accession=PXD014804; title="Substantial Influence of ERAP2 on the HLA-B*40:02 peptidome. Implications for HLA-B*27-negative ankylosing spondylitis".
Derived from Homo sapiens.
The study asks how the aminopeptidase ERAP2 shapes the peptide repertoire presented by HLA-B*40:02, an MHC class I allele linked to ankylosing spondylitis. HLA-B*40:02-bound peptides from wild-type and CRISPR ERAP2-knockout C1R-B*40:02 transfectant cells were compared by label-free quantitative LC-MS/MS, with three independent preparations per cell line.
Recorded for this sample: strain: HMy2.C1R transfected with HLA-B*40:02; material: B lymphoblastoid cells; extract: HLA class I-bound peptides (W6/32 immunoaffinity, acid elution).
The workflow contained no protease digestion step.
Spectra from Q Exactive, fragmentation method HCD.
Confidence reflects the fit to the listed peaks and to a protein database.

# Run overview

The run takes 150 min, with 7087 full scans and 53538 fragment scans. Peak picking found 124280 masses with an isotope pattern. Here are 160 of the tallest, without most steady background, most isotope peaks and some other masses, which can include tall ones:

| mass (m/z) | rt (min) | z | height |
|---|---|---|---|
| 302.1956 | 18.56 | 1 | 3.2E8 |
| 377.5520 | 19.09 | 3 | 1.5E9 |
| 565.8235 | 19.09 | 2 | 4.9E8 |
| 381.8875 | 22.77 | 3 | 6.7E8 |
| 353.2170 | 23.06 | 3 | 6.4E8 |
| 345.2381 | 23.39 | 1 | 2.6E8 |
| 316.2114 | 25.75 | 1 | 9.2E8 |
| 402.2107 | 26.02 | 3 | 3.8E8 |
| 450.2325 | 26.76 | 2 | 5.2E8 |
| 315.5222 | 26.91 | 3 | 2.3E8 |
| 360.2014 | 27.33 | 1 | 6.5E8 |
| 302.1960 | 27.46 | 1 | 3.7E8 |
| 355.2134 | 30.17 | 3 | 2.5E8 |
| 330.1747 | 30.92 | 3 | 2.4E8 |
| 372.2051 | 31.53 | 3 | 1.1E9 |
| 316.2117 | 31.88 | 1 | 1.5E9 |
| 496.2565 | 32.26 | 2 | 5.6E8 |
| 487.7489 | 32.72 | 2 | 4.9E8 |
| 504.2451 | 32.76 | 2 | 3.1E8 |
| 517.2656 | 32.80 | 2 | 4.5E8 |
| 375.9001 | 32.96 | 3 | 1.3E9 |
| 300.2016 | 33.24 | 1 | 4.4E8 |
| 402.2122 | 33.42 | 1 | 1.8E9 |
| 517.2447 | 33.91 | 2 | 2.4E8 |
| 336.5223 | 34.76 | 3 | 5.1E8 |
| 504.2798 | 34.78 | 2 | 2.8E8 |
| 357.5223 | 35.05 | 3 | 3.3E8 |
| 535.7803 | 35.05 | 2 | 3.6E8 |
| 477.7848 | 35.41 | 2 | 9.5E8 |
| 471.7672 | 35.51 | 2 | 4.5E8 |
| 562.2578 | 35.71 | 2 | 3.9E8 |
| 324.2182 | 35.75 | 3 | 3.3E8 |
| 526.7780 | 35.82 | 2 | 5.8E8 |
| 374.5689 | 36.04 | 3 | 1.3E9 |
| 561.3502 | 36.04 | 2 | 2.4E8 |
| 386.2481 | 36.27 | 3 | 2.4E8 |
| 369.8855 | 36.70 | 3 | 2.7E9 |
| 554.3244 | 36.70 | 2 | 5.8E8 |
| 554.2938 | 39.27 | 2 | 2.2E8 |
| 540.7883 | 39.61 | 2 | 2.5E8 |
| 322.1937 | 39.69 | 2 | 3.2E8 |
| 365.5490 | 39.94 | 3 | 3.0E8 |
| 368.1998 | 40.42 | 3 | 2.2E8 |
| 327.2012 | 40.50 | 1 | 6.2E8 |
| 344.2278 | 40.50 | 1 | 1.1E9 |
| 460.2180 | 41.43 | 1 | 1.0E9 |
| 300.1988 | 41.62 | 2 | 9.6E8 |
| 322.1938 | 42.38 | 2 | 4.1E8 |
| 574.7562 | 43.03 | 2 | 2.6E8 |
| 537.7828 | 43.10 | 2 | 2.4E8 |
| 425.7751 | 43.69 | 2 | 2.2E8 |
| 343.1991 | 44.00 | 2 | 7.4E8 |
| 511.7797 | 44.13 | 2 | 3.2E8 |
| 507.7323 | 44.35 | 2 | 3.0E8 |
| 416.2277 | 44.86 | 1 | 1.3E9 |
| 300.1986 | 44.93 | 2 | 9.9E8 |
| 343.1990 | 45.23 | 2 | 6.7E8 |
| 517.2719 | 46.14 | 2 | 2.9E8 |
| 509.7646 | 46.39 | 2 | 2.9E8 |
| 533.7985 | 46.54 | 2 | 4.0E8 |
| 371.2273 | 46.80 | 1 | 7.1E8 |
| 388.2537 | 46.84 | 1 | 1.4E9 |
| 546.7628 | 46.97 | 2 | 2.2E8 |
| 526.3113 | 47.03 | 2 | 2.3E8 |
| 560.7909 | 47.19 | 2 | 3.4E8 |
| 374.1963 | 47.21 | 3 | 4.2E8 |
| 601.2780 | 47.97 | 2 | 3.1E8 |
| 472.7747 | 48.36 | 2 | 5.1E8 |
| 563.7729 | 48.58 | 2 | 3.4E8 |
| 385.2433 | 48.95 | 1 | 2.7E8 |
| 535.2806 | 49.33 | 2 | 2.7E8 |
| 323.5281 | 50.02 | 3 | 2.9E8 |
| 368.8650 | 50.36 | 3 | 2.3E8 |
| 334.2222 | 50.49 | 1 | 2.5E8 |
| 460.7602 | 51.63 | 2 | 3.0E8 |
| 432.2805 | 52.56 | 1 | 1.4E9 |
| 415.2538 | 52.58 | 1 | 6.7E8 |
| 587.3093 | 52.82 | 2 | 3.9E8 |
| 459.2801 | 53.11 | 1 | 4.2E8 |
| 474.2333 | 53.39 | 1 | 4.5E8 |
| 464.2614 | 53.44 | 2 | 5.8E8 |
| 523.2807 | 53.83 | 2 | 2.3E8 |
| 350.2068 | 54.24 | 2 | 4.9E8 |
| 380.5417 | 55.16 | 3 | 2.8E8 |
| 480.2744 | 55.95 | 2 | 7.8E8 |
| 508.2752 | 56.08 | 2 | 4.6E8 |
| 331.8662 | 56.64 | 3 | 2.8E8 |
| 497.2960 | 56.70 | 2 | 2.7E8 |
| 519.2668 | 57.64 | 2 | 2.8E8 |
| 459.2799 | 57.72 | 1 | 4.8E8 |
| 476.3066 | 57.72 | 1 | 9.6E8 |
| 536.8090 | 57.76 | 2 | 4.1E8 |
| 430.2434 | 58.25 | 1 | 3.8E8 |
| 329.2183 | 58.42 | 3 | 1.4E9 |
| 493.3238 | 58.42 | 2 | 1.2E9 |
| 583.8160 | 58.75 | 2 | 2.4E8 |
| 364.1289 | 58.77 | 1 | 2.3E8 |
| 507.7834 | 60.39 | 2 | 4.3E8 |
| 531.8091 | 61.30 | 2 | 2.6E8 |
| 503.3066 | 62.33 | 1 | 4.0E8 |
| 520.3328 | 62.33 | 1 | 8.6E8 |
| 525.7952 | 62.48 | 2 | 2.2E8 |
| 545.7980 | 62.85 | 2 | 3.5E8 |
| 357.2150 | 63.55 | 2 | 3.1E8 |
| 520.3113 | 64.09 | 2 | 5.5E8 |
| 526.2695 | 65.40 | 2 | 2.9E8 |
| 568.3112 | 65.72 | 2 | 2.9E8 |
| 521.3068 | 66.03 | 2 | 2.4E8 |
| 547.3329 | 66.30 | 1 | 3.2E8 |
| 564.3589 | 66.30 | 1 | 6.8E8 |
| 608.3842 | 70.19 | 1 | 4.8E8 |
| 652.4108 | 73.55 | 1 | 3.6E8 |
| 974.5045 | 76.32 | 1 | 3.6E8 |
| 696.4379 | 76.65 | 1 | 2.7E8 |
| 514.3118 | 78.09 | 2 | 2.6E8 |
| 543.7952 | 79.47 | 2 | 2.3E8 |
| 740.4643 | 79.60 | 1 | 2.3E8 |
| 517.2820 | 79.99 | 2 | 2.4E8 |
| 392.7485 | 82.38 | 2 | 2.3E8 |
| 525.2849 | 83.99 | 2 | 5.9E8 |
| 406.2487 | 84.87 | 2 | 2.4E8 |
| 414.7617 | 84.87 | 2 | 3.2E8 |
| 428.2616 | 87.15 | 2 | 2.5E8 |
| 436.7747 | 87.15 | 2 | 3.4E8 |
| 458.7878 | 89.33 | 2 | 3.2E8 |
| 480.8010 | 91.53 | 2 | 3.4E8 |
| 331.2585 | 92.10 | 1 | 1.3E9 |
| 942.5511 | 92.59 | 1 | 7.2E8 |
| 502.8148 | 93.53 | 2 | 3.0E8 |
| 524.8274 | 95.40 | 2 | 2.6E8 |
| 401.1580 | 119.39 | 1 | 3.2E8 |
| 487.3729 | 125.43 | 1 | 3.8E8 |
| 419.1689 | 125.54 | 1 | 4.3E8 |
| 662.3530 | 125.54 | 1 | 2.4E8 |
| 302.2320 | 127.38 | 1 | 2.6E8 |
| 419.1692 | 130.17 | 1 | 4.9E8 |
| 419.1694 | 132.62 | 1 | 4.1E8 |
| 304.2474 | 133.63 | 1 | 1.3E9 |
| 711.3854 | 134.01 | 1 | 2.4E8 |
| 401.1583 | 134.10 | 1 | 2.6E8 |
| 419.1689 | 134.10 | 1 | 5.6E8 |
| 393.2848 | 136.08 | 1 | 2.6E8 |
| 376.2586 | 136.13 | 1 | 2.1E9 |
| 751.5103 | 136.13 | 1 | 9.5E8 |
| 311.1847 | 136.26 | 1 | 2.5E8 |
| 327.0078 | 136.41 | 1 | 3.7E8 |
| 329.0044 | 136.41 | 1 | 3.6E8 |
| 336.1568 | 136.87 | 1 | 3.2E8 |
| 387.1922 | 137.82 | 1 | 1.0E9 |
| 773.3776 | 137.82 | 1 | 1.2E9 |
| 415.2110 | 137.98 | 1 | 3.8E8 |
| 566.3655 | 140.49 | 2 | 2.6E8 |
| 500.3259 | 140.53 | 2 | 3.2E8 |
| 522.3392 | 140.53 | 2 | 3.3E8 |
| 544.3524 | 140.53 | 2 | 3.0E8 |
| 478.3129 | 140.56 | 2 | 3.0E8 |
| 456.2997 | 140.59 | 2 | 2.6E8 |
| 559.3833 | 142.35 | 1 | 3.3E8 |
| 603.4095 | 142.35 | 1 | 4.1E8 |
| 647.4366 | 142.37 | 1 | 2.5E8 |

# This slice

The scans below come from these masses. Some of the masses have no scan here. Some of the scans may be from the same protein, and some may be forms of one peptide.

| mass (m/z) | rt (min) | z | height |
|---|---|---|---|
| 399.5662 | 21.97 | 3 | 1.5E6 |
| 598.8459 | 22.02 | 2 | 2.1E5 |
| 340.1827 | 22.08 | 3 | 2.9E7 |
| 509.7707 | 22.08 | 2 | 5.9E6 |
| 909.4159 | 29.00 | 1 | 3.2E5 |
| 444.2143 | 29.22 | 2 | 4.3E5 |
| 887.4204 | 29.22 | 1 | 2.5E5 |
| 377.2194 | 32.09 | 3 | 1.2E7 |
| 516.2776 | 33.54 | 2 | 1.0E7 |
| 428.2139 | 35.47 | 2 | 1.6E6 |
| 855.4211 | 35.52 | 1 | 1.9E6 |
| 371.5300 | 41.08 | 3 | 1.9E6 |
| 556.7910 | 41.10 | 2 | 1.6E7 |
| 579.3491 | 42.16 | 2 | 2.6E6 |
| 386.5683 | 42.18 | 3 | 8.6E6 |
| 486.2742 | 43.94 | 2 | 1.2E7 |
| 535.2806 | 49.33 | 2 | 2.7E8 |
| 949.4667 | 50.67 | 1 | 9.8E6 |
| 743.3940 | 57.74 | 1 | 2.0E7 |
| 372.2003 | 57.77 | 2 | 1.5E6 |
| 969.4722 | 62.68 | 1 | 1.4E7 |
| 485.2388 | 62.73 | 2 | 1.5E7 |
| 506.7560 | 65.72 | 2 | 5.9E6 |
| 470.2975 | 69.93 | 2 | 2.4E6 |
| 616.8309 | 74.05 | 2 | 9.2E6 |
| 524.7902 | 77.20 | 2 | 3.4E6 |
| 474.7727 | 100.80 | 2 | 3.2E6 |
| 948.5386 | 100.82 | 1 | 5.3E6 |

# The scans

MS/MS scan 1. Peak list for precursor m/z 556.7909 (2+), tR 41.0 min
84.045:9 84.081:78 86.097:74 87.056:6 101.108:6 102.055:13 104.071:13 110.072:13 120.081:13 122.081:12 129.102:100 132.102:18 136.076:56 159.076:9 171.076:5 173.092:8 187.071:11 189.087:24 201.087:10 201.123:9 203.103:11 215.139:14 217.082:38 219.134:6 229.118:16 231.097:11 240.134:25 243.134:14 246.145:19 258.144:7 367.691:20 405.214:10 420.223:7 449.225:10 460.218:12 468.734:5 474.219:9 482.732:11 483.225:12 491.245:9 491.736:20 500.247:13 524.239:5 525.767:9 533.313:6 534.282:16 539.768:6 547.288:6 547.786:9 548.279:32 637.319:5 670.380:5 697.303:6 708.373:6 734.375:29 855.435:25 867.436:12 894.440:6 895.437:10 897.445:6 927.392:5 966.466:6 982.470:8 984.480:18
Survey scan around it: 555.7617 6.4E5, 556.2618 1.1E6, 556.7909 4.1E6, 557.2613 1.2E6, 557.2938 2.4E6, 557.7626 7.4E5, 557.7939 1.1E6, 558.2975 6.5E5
Fragment matches: 132.102 (y1); 246.145 (y2); 708.373 (y6); 855.435 (y7); 984.480 (y8); 258.144 (b2); 405.214 (b3); 533.313 (b4); 867.436 (b7); 491.245 (b8(2+)); 229.118 (y2-NH3); 966.466 (y8-H2O); 240.134 (b2-H2O); 482.732 (b8-NH3(2+)); 101.108 (a1); 547.786 (precursor-H2O(2+)); 548.279 (precursor-NH3(2+)); 84.045 (immonium E-H2O); 84.081 (immonium K-NH3); 86.097 (immonium L/I); 87.056 (immonium N); 102.055 (immonium E); 120.081 (immonium F); 136.076 (immonium Y)
Shortlist:
- KEFKNGYNL | 0.99
From: Myc-associated zinc finger protein (MAZ, P56270)

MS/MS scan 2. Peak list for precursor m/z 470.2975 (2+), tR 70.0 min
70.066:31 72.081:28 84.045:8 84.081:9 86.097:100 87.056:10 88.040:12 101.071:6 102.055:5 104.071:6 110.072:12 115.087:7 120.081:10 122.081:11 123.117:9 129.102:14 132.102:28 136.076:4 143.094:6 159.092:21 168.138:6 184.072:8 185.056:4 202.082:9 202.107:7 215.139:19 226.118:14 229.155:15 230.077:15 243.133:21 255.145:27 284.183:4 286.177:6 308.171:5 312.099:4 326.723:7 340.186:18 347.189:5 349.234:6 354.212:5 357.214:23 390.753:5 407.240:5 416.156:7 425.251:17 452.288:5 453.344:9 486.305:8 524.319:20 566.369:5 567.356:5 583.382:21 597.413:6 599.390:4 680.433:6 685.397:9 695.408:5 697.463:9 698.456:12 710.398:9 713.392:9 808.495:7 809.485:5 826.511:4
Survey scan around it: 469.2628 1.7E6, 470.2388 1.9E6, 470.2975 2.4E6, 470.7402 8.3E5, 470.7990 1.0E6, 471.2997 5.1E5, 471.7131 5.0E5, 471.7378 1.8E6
Fragment matches: 132.102 (y1); 357.214 (y3); 697.463 (y6); 349.234 (y6(2+)); 826.511 (y7); 243.133 (b2); 583.382 (b5); 680.433 (b6); 808.495 (b7); 340.186 (y3-NH3); 809.485 (y7-NH3); 452.288 (b4-H2O); 215.139 (a2); 226.118 (int(PQ)); 70.066 (immonium P); 72.081 (immonium V); 84.045 (immonium E-H2O); 84.081 (immonium K-NH3); 86.097 (immonium L/I); 101.071 (immonium Q); 102.055 (immonium E)
Shortlist:
- LEKVLPQL | 0.95
From: Centromere protein X (CENPX, A8MT69)
Probably mixed in: NDWVAVHV, charge 2, m/z 470.24; its peaks: 230.077 (b2); 255.145 (y2); 354.212 (y3); 416.156 (b3); 425.251 (y4); 524.319 (y5); 710.398 (y6)

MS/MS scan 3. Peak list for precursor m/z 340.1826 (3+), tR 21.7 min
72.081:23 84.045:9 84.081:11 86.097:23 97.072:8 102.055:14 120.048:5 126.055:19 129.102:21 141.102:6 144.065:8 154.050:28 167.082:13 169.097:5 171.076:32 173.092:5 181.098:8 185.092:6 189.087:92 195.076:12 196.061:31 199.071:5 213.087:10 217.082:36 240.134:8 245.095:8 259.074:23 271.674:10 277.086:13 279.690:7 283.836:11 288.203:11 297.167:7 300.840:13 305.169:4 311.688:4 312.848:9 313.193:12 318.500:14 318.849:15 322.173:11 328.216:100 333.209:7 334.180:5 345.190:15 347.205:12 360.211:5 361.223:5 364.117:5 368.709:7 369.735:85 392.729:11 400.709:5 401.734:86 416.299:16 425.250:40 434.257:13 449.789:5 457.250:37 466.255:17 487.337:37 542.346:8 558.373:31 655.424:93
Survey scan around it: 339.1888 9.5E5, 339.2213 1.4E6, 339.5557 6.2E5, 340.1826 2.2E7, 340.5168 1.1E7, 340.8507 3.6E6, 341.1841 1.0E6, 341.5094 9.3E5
Fragment matches: 288.203 (y2); 416.299 (y3); 487.337 (y4); 558.373 (y5); 279.690 (y5(2+)); 655.424 (y6); 328.216 (y6(2+)); 401.734 (y7(2+)); 466.255 (y8(2+)); 217.082 (b2); 364.117 (b3); 369.735 (y7-CH4SO(2+)); 434.257 (y8-CH4SO(2+)); 457.250 (y8-H2O(2+)); 199.071 (b2-H2O); 189.087 (a2); 318.849 (precursor-CH4SO(3+)); 334.180 (precursor-H2O(3+)); 141.102 (int(PA-CO)); 169.097 (int(PA)); 240.134 (int(PAA)); 245.095 (int(M[Oxidation]P)); 259.074 (int(EM[Oxidation]-H2O)); 277.086 (int(EM[Oxidation])); 84.045 (immonium E-H2O); 84.081 (immonium K-NH3); 86.097 (immonium L/I); 102.055 (immonium E)
Shortlist:
- SEM[Oxidation]PAAKRL | 0.99
From: General transcription factor IIF subunit 1 (GTF2F1, P35269)

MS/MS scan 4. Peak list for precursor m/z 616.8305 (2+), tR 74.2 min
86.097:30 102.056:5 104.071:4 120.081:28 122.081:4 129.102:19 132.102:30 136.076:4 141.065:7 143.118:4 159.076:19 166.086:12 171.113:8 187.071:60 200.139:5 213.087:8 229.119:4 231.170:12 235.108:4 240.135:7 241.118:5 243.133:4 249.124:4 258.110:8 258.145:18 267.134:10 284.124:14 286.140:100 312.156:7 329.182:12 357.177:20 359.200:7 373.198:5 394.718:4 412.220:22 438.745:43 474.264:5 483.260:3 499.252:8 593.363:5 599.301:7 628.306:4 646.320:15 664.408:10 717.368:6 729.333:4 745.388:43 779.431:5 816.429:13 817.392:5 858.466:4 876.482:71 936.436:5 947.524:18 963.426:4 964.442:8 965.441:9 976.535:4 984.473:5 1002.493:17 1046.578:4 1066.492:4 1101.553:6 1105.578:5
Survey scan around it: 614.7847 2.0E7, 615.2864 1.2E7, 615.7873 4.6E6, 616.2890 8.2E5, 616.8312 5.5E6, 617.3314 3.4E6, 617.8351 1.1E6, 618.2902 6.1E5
Fragment matches: 132.102 (y1); 231.170 (y2); 593.363 (y5); 664.408 (y6); 779.431 (y7); 876.482 (y8); 438.745 (y8(2+)); 947.524 (y9); 474.264 (y9(2+)); 187.071 (b2); 286.140 (b3); 357.177 (b4); 1002.493 (b10); 1101.553 (b11); 858.466 (y8-H2O); 984.473 (b10-H2O); 159.076 (a2); 258.145 (a3); 329.182 (a4); 143.118 (int(VA-CO)); 171.113 (int(VA)); 200.139 (int(AK)); 213.087 (int(PD)); 229.119 (int(EV)); 235.108 (int(SF)); 284.124 (int(APD)); 412.220 (int(PDAK)); 499.252 (int(PDAKS)); 646.320 (int(PDAKSF)); 86.097 (immonium L/I); 102.056 (immonium E); 120.081 (immonium F)
Shortlist:
- GEVAPDAKSFVL | 0.99
From: Galectin-1 (LGALS1, P09382)

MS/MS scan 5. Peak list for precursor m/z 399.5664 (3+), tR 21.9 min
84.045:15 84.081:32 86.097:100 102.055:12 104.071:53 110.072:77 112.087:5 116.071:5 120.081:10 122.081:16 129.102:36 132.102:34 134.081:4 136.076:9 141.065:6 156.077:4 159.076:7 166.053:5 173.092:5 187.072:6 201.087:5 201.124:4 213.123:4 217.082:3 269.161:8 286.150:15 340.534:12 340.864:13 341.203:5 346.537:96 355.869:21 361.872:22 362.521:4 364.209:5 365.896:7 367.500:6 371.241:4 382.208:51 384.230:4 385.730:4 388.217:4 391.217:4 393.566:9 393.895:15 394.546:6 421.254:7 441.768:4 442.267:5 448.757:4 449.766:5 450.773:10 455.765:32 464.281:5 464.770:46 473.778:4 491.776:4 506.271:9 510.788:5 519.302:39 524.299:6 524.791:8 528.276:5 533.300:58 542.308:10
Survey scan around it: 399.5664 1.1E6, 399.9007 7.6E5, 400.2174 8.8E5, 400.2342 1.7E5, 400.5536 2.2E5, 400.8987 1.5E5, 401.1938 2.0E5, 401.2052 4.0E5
Fragment matches: 132.102 (y1); 269.161 (y2); 286.150 (b2); 421.254 (b7(2+)); 464.770 (b8(2+)); 533.300 (b9(2+)); 455.765 (b8-H2O(2+)); 524.299 (b9-H2O(2+)); 524.791 (b9-NH3(2+)); 393.566 (precursor-H2O(3+)); 393.895 (precursor-NH3(3+)); 141.065 (int(AS-H2O)); 159.076 (int(AS)); 201.124 (int(SL)); 84.045 (immonium E-H2O); 84.081 (immonium K-NH3); 86.097 (immonium L/I); 102.055 (immonium E); 110.072 (immonium H); 112.087 (immonium R-NH3)
Shortlist:
- REKRSLASHL | 0.99
From: Transcription factor IIIA (GTF3A, Q92664)

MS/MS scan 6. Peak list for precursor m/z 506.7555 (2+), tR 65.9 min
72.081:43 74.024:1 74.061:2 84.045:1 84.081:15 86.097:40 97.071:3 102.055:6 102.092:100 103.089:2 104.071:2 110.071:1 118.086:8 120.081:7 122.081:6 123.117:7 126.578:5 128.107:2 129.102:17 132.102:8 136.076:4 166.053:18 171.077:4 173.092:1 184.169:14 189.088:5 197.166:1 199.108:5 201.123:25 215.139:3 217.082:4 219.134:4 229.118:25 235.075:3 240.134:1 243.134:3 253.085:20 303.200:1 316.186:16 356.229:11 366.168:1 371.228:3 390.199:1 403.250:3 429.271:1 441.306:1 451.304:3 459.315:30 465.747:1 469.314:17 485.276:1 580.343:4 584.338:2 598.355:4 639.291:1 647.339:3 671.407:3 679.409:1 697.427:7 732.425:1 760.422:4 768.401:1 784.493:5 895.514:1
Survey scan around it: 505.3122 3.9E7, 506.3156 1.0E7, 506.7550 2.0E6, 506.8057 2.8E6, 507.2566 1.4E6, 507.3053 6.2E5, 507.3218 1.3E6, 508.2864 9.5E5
Fragment matches: 166.053 (y1); 253.085 (y2); 366.168 (y3); 371.228 (b3); 647.339 (b5); 760.422 (b6); 189.088 (y2-CH4SO); 235.075 (y2-H2O); 240.134 (b2-H2O); 732.425 (a6); 84.045 (immonium E-H2O); 84.081 (immonium K-NH3); 86.097 (immonium L/I); 102.055 (immonium E); 120.081 (immonium F)
Shortlist:
- KELEFLSM[Oxidation] | 0.99
From: Acidic leucine-rich nuclear phosphoprotein 32 family member E (ANP32E, Q9BTT0)

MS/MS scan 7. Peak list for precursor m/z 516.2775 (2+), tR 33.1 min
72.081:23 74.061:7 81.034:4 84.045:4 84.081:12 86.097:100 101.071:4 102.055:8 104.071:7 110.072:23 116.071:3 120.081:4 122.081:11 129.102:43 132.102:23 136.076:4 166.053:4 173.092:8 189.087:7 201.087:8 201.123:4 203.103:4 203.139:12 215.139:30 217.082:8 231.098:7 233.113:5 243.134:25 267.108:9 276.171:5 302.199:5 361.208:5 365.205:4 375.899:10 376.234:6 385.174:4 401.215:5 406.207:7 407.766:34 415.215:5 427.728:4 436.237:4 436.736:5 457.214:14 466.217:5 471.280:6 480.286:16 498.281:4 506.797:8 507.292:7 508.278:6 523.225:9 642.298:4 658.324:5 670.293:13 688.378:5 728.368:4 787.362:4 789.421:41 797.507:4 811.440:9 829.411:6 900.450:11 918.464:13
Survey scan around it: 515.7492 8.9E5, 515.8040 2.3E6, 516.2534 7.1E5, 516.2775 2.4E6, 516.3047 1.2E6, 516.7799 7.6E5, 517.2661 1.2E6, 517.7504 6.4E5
Fragment matches: 132.102 (y1); 203.139 (y2); 688.378 (y6); 789.421 (y7); 918.464 (y8); 243.134 (b2); 728.368 (b6); 829.411 (b7); 415.215 (b7(2+)); 900.450 (b8); 406.207 (b7-H2O(2+)); 215.139 (a2); 74.061 (immonium T); 84.045 (immonium E-H2O); 86.097 (immonium L/I); 102.055 (immonium E)
Shortlist:
- IETNRNTAL | 0.99
From: Ankyrin repeat domain-containing protein 17 (ANKRD17, O75179) (or a close relative)

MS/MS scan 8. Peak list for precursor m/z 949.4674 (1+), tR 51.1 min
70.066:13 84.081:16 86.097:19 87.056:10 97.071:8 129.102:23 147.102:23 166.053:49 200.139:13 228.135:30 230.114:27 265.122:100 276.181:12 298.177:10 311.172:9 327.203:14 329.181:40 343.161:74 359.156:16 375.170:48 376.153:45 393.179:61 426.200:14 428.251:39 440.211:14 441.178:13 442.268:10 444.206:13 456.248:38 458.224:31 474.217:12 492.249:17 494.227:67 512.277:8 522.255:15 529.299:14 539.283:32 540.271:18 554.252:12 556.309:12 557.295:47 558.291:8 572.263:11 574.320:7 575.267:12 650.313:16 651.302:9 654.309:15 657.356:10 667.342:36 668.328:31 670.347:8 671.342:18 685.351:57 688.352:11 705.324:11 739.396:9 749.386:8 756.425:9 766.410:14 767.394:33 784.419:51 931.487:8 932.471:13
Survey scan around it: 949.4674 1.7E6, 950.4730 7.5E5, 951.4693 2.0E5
Fragment matches: 166.053 (y1); 265.122 (y2); 393.179 (y3); 494.227 (y4); 343.161 (b3); 456.248 (b4); 557.295 (b5); 685.351 (b6); 784.419 (b7); 329.181 (y3-CH4SO); 375.170 (y3-H2O); 539.283 (b5-H2O); 540.271 (b5-NH3); 667.342 (b6-H2O); 668.328 (b6-NH3); 766.410 (b7-H2O); 767.394 (b7-NH3); 428.251 (a4); 529.299 (a5); 657.356 (a6); 756.425 (a7); 200.139 (int(NI-CO)); 228.135 (int(NI)); 230.114 (int(TQ)); 442.268 (int(ITQV)); 444.206 (int(DNIT)); 86.097 (immonium L/I); 87.056 (immonium N)
Shortlist:
- LDNITQVM[Oxidation] | 0.98
From: Sestrin-3 (SESN3, P58005)

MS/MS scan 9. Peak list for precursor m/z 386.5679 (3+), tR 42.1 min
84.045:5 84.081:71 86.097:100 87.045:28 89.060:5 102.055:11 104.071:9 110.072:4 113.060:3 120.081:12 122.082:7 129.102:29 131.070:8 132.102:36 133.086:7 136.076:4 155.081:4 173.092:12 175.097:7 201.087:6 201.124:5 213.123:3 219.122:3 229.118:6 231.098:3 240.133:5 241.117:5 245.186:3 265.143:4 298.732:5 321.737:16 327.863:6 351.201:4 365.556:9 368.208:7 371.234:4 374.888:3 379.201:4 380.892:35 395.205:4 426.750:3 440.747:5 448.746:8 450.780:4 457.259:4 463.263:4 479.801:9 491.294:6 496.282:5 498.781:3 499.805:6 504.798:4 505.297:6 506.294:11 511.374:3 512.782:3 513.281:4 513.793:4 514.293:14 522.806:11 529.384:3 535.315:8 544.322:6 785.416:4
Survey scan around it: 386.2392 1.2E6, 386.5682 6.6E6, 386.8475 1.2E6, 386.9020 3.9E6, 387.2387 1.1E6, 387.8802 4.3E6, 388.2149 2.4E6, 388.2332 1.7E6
Fragment matches: 132.102 (y1); 245.186 (y2); 529.384 (y4); 321.737 (y5(2+)); 450.780 (y7(2+)); 785.416 (b6); 457.259 (b7(2+)); 511.374 (y4-H2O); 506.294 (y8-H2O(2+)); 240.133 (b2-H2O); 241.117 (b2-NH3); 448.746 (b7-NH3(2+)); 504.798 (b8-H2O(2+)); 380.892 (precursor-NH3(3+)); 84.045 (immonium E-H2O); 84.081 (immonium K-NH3); 86.097 (immonium L/I); 102.055 (immonium E)
Shortlist:
- KEEEIRKIL | 0.99
From: Sodium/hydrogen exchanger 1 (SLC9A1, P19634)

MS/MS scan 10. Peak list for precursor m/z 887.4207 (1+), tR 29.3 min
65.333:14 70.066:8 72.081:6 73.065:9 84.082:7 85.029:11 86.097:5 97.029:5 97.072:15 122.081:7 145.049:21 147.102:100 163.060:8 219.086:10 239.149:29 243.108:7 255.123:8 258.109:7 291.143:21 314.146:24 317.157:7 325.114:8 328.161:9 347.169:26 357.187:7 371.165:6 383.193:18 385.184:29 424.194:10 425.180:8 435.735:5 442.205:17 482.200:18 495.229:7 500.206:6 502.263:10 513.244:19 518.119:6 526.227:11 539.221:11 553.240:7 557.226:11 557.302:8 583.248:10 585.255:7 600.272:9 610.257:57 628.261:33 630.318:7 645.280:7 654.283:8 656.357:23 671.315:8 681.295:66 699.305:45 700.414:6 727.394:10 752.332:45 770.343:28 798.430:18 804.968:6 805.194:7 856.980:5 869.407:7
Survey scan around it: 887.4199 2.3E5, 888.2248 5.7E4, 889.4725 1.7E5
Fragment matches: 502.263 (y7); 630.318 (y9); 258.109 (b3); 500.206 (b7); 557.226 (b8); 628.261 (b9); 699.305 (b10); 770.343 (b11); 425.180 (b6-H2O); 482.200 (b7-H2O); 539.221 (b8-H2O); 610.257 (b9-H2O); 681.295 (b10-H2O); 752.332 (b11-H2O); 600.272 (a9); 869.407 (precursor-H2O); 243.108 (int(GAGG)); 72.081 (immonium V)
Shortlist:
- GEAGAGGGAAAV | 0.99
From: Myc-associated zinc finger protein (MAZ, P56270)

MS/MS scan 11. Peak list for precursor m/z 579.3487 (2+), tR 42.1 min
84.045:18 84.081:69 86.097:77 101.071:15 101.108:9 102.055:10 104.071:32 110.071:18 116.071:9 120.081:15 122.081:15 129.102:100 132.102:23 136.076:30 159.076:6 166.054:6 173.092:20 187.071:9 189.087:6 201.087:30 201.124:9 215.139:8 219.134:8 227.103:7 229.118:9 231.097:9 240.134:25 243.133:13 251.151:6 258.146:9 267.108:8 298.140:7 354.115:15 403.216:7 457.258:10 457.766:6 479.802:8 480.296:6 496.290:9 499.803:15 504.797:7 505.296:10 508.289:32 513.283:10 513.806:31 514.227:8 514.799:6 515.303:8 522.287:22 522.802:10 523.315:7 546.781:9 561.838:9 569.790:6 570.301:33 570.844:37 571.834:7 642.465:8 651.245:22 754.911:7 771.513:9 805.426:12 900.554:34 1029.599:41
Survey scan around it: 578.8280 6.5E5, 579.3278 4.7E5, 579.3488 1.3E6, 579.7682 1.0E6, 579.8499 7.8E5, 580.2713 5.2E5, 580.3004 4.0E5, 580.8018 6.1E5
Fragment matches: 132.102 (y1); 771.513 (y6); 900.554 (y7); 1029.599 (y8); 515.303 (y8(2+)); 258.146 (b2); 457.258 (b7(2+)); 513.806 (b8(2+)); 240.134 (b2-H2O); 504.797 (b8-H2O(2+)); 505.296 (b8-NH3(2+)); 101.108 (a1); 570.844 (precursor-NH3(2+)); 84.045 (immonium E-H2O); 84.081 (immonium K-NH3); 86.097 (immonium L/I); 102.055 (immonium E)
Shortlist:
- KEELRKELL | 0.50
- KEEEIRKIL | 0.40
Different peptides fit this precursor.

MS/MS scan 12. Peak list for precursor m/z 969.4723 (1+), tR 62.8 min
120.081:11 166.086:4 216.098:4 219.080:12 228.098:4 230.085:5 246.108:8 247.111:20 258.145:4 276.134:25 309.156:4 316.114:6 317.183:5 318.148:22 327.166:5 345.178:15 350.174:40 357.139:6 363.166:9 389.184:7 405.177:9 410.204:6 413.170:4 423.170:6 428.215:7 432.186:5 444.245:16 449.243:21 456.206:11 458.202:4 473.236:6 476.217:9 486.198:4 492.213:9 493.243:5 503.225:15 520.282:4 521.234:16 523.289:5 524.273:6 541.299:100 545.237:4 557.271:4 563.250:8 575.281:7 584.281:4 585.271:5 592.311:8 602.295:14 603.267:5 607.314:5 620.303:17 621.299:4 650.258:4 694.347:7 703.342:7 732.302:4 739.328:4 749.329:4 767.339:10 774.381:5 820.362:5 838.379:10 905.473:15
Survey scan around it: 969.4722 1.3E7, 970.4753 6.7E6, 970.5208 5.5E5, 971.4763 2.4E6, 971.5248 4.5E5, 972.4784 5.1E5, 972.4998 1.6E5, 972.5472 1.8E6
Fragment matches: 350.174 (y3); 449.243 (y4); 520.282 (y5); 607.314 (y6); 694.347 (y7); 276.134 (b2); 363.166 (b3); 521.234 (b5); 620.303 (b6); 767.339 (b7); 838.379 (b8); 432.186 (b4-H2O); 503.225 (b5-H2O); 602.295 (b6-H2O); 703.342 (b7-CH4SO); 749.329 (b7-H2O); 774.381 (b8-CH4SO); 820.362 (b8-H2O); 493.243 (a5); 592.311 (a6); 905.473 (precursor-CH4SO); 228.098 (int(SSA-H2O)); 246.108 (int(SSA)); 258.145 (int(SAV)); 318.148 (int(AVM[Oxidation])); 345.178 (int(SSAV)); 389.184 (int(AVM[Oxidation]A)); 120.081 (immonium F)
Shortlist:
- FQSSAVM[Oxidation]AL | 0.99
From: Histone H3.2 (H3C15, Q71DI3) (or a close relative)

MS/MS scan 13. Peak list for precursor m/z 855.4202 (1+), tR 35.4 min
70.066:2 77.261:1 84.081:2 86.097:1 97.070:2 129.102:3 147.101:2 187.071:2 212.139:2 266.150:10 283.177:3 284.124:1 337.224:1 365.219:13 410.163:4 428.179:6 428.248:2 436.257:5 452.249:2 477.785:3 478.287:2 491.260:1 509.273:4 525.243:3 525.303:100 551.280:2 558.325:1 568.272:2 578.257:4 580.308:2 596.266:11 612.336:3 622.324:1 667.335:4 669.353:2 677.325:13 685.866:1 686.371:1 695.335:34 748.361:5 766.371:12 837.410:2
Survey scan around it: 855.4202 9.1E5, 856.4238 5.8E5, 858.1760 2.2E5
Fragment matches: 428.248 (y5); 525.303 (y6); 612.336 (y7); 669.353 (y8); 187.071 (b2); 428.179 (b5); 596.266 (b7); 695.335 (b8); 766.371 (b9); 410.163 (b5-H2O); 578.257 (b7-H2O); 677.325 (b8-H2O); 748.361 (b9-H2O); 568.272 (a7); 667.335 (a8); 837.410 (precursor-H2O); 266.150 (int(PPA)); 365.219 (int(PPAV)); 436.257 (int(PPAVA)); 70.066 (immonium P)
Shortlist:
- GEGSPPAVAA | 0.99
From: Ankyrin repeat domain-containing protein 17 (ANKRD17, O75179)

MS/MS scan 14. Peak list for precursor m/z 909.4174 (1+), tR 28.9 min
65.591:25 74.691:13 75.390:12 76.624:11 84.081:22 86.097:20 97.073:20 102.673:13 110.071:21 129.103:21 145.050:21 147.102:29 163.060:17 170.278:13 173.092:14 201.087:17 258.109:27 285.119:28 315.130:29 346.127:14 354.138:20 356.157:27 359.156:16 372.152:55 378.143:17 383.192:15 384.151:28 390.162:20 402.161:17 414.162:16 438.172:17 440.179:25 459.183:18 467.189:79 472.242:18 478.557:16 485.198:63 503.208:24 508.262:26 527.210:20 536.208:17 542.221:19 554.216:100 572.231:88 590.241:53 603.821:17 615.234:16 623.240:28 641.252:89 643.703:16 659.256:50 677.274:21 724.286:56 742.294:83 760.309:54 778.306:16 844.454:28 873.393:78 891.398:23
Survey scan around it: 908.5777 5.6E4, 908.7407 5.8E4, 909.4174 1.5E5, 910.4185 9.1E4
Fragment matches: 508.262 (y5); 201.087 (b2); 258.109 (b3); 315.130 (b4); 402.161 (b5); 503.208 (b6); 590.241 (b7); 677.274 (b8); 384.151 (b5-H2O); 485.198 (b6-H2O); 572.231 (b7-H2O); 760.309 (b9-H2O); 173.092 (a2); 891.398 (precursor-H2O); 86.097 (immonium L/I)
Shortlist:
- AEGGSTSSTL | 0.99
From: General transcription factor IIF subunit 1 (GTF2F1, P35269)

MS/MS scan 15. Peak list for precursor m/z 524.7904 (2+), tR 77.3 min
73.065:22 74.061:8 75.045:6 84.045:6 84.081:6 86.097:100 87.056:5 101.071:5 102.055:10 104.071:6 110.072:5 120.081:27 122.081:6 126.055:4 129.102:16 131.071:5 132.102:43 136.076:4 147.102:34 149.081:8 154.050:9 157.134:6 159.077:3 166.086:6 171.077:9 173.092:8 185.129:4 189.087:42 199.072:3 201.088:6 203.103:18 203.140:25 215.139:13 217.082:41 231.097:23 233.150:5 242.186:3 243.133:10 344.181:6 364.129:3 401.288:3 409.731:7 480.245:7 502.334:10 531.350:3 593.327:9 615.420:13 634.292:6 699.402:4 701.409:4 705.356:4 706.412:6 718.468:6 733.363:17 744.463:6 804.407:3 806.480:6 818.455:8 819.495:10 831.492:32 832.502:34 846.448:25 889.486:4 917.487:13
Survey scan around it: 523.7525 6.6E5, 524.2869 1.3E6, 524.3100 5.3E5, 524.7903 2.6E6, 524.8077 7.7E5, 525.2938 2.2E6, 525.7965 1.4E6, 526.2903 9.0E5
Fragment matches: 132.102 (y1); 203.140 (y2); 718.468 (y6); 832.502 (y7); 217.082 (b2); 634.292 (b5); 733.363 (b6); 846.448 (b7); 917.487 (b8); 185.129 (y2-H2O); 199.072 (b2-H2O); 189.087 (a2); 818.455 (a7); 889.486 (a8); 84.045 (immonium E-H2O); 86.097 (immonium L/I); 87.056 (immonium N); 102.055 (immonium E); 120.081 (immonium F)
Shortlist:
- SENFRVIAL | 0.90
From: von Willebrand factor A domain-containing protein 8 (VWA8, A3KMH1)

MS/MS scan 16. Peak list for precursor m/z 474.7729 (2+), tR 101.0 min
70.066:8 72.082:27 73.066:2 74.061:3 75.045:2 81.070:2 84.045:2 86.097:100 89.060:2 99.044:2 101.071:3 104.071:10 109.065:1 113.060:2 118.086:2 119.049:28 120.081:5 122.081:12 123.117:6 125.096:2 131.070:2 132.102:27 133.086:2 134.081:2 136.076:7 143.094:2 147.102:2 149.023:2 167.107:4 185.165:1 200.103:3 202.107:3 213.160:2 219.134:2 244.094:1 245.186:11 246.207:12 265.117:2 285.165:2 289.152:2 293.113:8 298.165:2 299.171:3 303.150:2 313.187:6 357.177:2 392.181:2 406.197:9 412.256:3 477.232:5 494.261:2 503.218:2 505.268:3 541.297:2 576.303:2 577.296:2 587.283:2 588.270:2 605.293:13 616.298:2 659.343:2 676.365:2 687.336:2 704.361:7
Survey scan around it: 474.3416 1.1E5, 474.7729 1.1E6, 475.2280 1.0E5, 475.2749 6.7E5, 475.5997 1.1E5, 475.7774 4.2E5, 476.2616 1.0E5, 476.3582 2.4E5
Fragment matches: 132.102 (y1); 245.186 (y2); 293.113 (b2); 406.197 (b3); 477.232 (b4); 605.293 (b5); 704.361 (b6); 587.283 (b5-H2O); 588.270 (b5-NH3); 687.336 (b6-NH3); 265.117 (a2); 577.296 (a5); 676.365 (a6); 185.165 (int(VL-CO)); 200.103 (int(AQ)); 213.160 (int(VL)); 299.171 (int(AQV)); 313.187 (int(LAQ)); 412.256 (int(LAQV)); 72.082 (immonium V); 84.045 (immonium E-H2O); 86.097 (immonium L/I); 101.071 (immonium Q); 136.076 (immonium Y)
Shortlist:
- YELAQVLL | 0.99
From: Ankyrin repeat domain-containing protein 17 (ANKRD17, O75179) (or a close relative)

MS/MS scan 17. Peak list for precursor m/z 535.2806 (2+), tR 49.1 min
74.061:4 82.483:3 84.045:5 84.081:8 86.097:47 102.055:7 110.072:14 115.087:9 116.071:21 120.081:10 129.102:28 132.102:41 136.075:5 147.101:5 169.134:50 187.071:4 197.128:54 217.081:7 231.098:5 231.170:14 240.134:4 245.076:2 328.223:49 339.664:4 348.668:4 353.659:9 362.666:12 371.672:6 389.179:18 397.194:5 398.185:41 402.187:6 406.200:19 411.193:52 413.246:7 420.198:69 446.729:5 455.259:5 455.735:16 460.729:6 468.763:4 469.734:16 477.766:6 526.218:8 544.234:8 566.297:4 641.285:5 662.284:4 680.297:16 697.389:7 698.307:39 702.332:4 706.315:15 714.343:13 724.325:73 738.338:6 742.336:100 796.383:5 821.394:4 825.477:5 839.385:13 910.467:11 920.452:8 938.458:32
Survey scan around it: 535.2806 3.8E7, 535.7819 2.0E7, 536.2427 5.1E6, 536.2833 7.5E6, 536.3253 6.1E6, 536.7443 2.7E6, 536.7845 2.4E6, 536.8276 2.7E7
Fragment matches: 132.102 (y1); 231.170 (y2); 455.259 (y4); 697.389 (y6); 825.477 (y7); 413.246 (y7(2+)); 477.766 (y8(2+)); 245.076 (b2); 702.332 (b6); 839.385 (b7); 420.198 (b7(2+)); 938.458 (b8); 469.734 (b8(2+)); 468.763 (y8-H2O(2+)); 411.193 (b7-H2O(2+)); 920.452 (b8-H2O); 460.729 (b8-H2O(2+)); 217.081 (a2); 910.467 (a8); 84.045 (immonium E-H2O); 84.081 (immonium K-NH3); 86.097 (immonium L/I); 102.055 (immonium E); 110.072 (immonium H)
Shortlist:
- DEKEISHVL | 0.98
From: U3 small nucleolar RNA-associated protein 15 homolog (UTP15, Q8TED0)
Probably mixed in: EEREPTPVL, charge 2, m/z 535.28; its peaks: 328.223 (y3); 544.234 (b4); 641.285 (b5); 742.336 (b6)

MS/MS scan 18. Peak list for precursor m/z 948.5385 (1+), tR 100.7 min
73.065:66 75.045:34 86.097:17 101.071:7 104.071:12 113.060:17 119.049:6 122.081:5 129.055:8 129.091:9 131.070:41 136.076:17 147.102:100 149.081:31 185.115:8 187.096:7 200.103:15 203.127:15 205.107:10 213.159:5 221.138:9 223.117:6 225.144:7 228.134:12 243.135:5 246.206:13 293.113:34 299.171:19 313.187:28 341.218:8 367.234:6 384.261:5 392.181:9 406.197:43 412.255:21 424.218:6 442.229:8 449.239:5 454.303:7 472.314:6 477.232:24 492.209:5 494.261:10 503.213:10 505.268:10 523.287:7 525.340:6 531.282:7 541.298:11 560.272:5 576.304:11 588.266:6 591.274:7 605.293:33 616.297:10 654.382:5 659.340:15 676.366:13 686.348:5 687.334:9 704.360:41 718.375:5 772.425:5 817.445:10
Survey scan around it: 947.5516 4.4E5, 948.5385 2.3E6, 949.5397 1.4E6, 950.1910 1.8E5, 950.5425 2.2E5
Same neutral mass as scan 16, at another charge and at about the same time. Recurring here: that scan's b2, b3, b4, b5 and b6.
Fragment matches: 472.314 (y4); 293.113 (b2); 406.197 (b3); 477.232 (b4); 605.293 (b5); 704.360 (b6); 817.445 (b7); 454.303 (y4-H2O); 588.266 (b5-NH3); 686.348 (b6-H2O); 687.334 (b6-NH3); 449.239 (a4); 676.366 (a6); 299.171 (int(AQV)); 313.187 (int(LAQ)); 341.218 (int(QVL)); 412.255 (int(LAQV)); 442.229 (int(ELAQ)); 86.097 (immonium L/I); 101.071 (immonium Q); 136.076 (immonium Y)
Shortlist:
- YELAQVLL | 0.99
From: Ankyrin repeat domain-containing protein 17 (ANKRD17, O75179) (or a close relative)

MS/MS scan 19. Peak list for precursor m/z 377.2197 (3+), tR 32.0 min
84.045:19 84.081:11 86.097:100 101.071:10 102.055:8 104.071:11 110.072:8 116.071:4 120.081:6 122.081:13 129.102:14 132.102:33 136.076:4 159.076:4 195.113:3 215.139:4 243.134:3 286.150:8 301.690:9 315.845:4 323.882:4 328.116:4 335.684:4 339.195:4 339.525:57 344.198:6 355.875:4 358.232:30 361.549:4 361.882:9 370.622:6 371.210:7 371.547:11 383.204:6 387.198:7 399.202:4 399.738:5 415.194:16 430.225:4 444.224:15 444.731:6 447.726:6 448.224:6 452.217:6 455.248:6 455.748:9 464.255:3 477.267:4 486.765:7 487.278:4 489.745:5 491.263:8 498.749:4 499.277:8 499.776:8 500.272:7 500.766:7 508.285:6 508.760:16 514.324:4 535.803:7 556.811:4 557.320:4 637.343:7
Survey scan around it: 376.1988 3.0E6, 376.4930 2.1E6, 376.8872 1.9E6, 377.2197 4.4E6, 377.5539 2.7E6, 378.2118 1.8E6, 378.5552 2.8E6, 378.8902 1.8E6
Fragment matches: 132.102 (y1); 358.232 (y6(2+)); 487.278 (y8(2+)); 286.150 (b2); 415.194 (b3); 464.255 (b7(2+)); 499.776 (b8(2+)); 399.202 (b6-NH3(2+)); 455.248 (b7-H2O(2+)); 455.748 (b7-NH3(2+)); 491.263 (b8-NH3(2+)); 387.198 (a3); 371.210 (precursor-H2O(3+)); 371.547 (precursor-NH3(3+)); 84.045 (immonium E-H2O); 86.097 (immonium L/I); 102.055 (immonium E)
Shortlist:
- REESRRLAL | 0.95
From: Ankyrin repeat domain-containing protein 17 (ANKRD17, O75179)

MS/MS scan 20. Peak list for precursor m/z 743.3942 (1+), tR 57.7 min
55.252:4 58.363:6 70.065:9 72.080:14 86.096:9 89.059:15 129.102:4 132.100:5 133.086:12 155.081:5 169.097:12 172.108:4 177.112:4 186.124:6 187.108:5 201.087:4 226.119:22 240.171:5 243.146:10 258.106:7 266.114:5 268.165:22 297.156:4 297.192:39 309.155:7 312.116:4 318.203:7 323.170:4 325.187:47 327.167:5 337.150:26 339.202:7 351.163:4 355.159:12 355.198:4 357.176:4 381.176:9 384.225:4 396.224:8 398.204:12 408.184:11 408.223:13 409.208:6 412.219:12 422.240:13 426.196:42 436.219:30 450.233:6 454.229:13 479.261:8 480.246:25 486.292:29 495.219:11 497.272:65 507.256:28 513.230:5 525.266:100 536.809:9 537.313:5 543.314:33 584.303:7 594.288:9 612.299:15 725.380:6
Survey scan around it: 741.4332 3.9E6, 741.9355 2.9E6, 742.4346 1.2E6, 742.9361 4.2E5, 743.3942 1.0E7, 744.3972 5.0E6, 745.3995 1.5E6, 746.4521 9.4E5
Fragment matches: 132.100 (y1); 318.203 (y3); 486.292 (y5); 543.314 (y6); 201.087 (b2); 258.106 (b3); 355.159 (b4); 426.196 (b5); 525.266 (b6); 612.299 (b7); 337.150 (b4-H2O); 408.184 (b5-H2O); 507.256 (b6-H2O); 594.288 (b7-H2O); 327.167 (a4); 398.204 (a5); 497.272 (a6); 584.303 (a7); 725.380 (precursor-H2O); 155.081 (int(GP)); 169.097 (int(PA)); 187.108 (int(VS)); 226.119 (int(GPA)); 268.165 (int(PAV)); 325.187 (int(GPAV)); 355.198 (int(PAVS)); 70.065 (immonium P); 72.080 (immonium V); 86.096 (immonium L/I)
Shortlist:
- AEGPAVSL | 0.98
From: DENN domain-containing protein 11 (DENND11, A4D1U4)

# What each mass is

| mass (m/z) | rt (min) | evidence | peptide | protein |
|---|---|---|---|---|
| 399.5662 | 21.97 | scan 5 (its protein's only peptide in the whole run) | REKRSLASHL | GTF3A (rests on one peptide) |
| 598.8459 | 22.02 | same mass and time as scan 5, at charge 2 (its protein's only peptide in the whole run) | REKRSLASHL | GTF3A (rests on one peptide) |
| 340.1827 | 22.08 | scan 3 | SEM[Oxidation]PAAKRL | GTF2F1 |
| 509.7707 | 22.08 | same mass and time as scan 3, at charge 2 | SEM[Oxidation]PAAKRL | GTF2F1 |
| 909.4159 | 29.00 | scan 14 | AEGGSTSSTL | GTF2F1 |
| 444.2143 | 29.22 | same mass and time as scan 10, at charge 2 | GEAGAGGGAAAV | MAZ |
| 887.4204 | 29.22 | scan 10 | GEAGAGGGAAAV | MAZ |
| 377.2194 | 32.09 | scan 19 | REESRRLAL | ANKRD17 |
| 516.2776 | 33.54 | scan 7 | IETNRNTAL | ANKRD17 (or a close relative) |
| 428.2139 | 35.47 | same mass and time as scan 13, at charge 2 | GEGSPPAVAA | ANKRD17 |
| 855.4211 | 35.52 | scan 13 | GEGSPPAVAA | ANKRD17 |
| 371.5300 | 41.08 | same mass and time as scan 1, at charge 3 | KEFKNGYNL | MAZ |
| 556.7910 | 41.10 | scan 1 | KEFKNGYNL | MAZ |
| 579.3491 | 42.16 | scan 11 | KEELRKELL (uncertain) | - |
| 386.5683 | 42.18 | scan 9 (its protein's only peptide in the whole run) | KEEEIRKIL | SLC9A1 (rests on one peptide) |
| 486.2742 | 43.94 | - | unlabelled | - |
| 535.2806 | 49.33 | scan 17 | DEKEISHVL | UTP15 |
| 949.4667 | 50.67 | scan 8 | LDNITQVM[Oxidation] | SESN3 |
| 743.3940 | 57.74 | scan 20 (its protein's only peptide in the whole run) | AEGPAVSL | DENND11 (rests on one peptide) |
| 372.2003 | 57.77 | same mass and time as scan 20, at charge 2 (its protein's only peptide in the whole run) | AEGPAVSL | DENND11 (rests on one peptide) |
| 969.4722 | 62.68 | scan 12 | FQSSAVM[Oxidation]AL | H3C15 (or a close relative) |
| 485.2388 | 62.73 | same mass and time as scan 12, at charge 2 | FQSSAVM[Oxidation]AL | H3C15 (or a close relative) |
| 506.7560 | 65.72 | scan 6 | KELEFLSM[Oxidation] | ANP32E |
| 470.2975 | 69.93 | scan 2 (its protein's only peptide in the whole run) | LEKVLPQL | CENPX (rests on one peptide) |
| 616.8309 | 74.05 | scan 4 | GEVAPDAKSFVL | LGALS1 |
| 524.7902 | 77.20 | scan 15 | SENFRVIAL | VWA8 |
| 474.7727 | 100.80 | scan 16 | YELAQVLL | ANKRD17 (or a close relative) |
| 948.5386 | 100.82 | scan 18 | YELAQVLL | ANKRD17 (or a close relative) |

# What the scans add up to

- Scans 1 and 10: 2 peptides of Myc-associated zinc finger protein (MAZ, P56270). These scans cover residues 197-205 and 249-260 of its 477 residues.
- Scans 3 and 14: 2 peptides of General transcription factor IIF subunit 1 (GTF2F1, P35269). These scans cover residues 392-401 and 415-423 of its 517 residues.
- Scans 7, 13, 16, 18 and 19: 4 peptides of Ankyrin repeat domain-containing protein 17 (ANKRD17, O75179). These scans cover residues 16-25, 280-287, 1248-1256 and 1469-1477 of its 2603 residues. 2 of the peptides could also come from a close relative.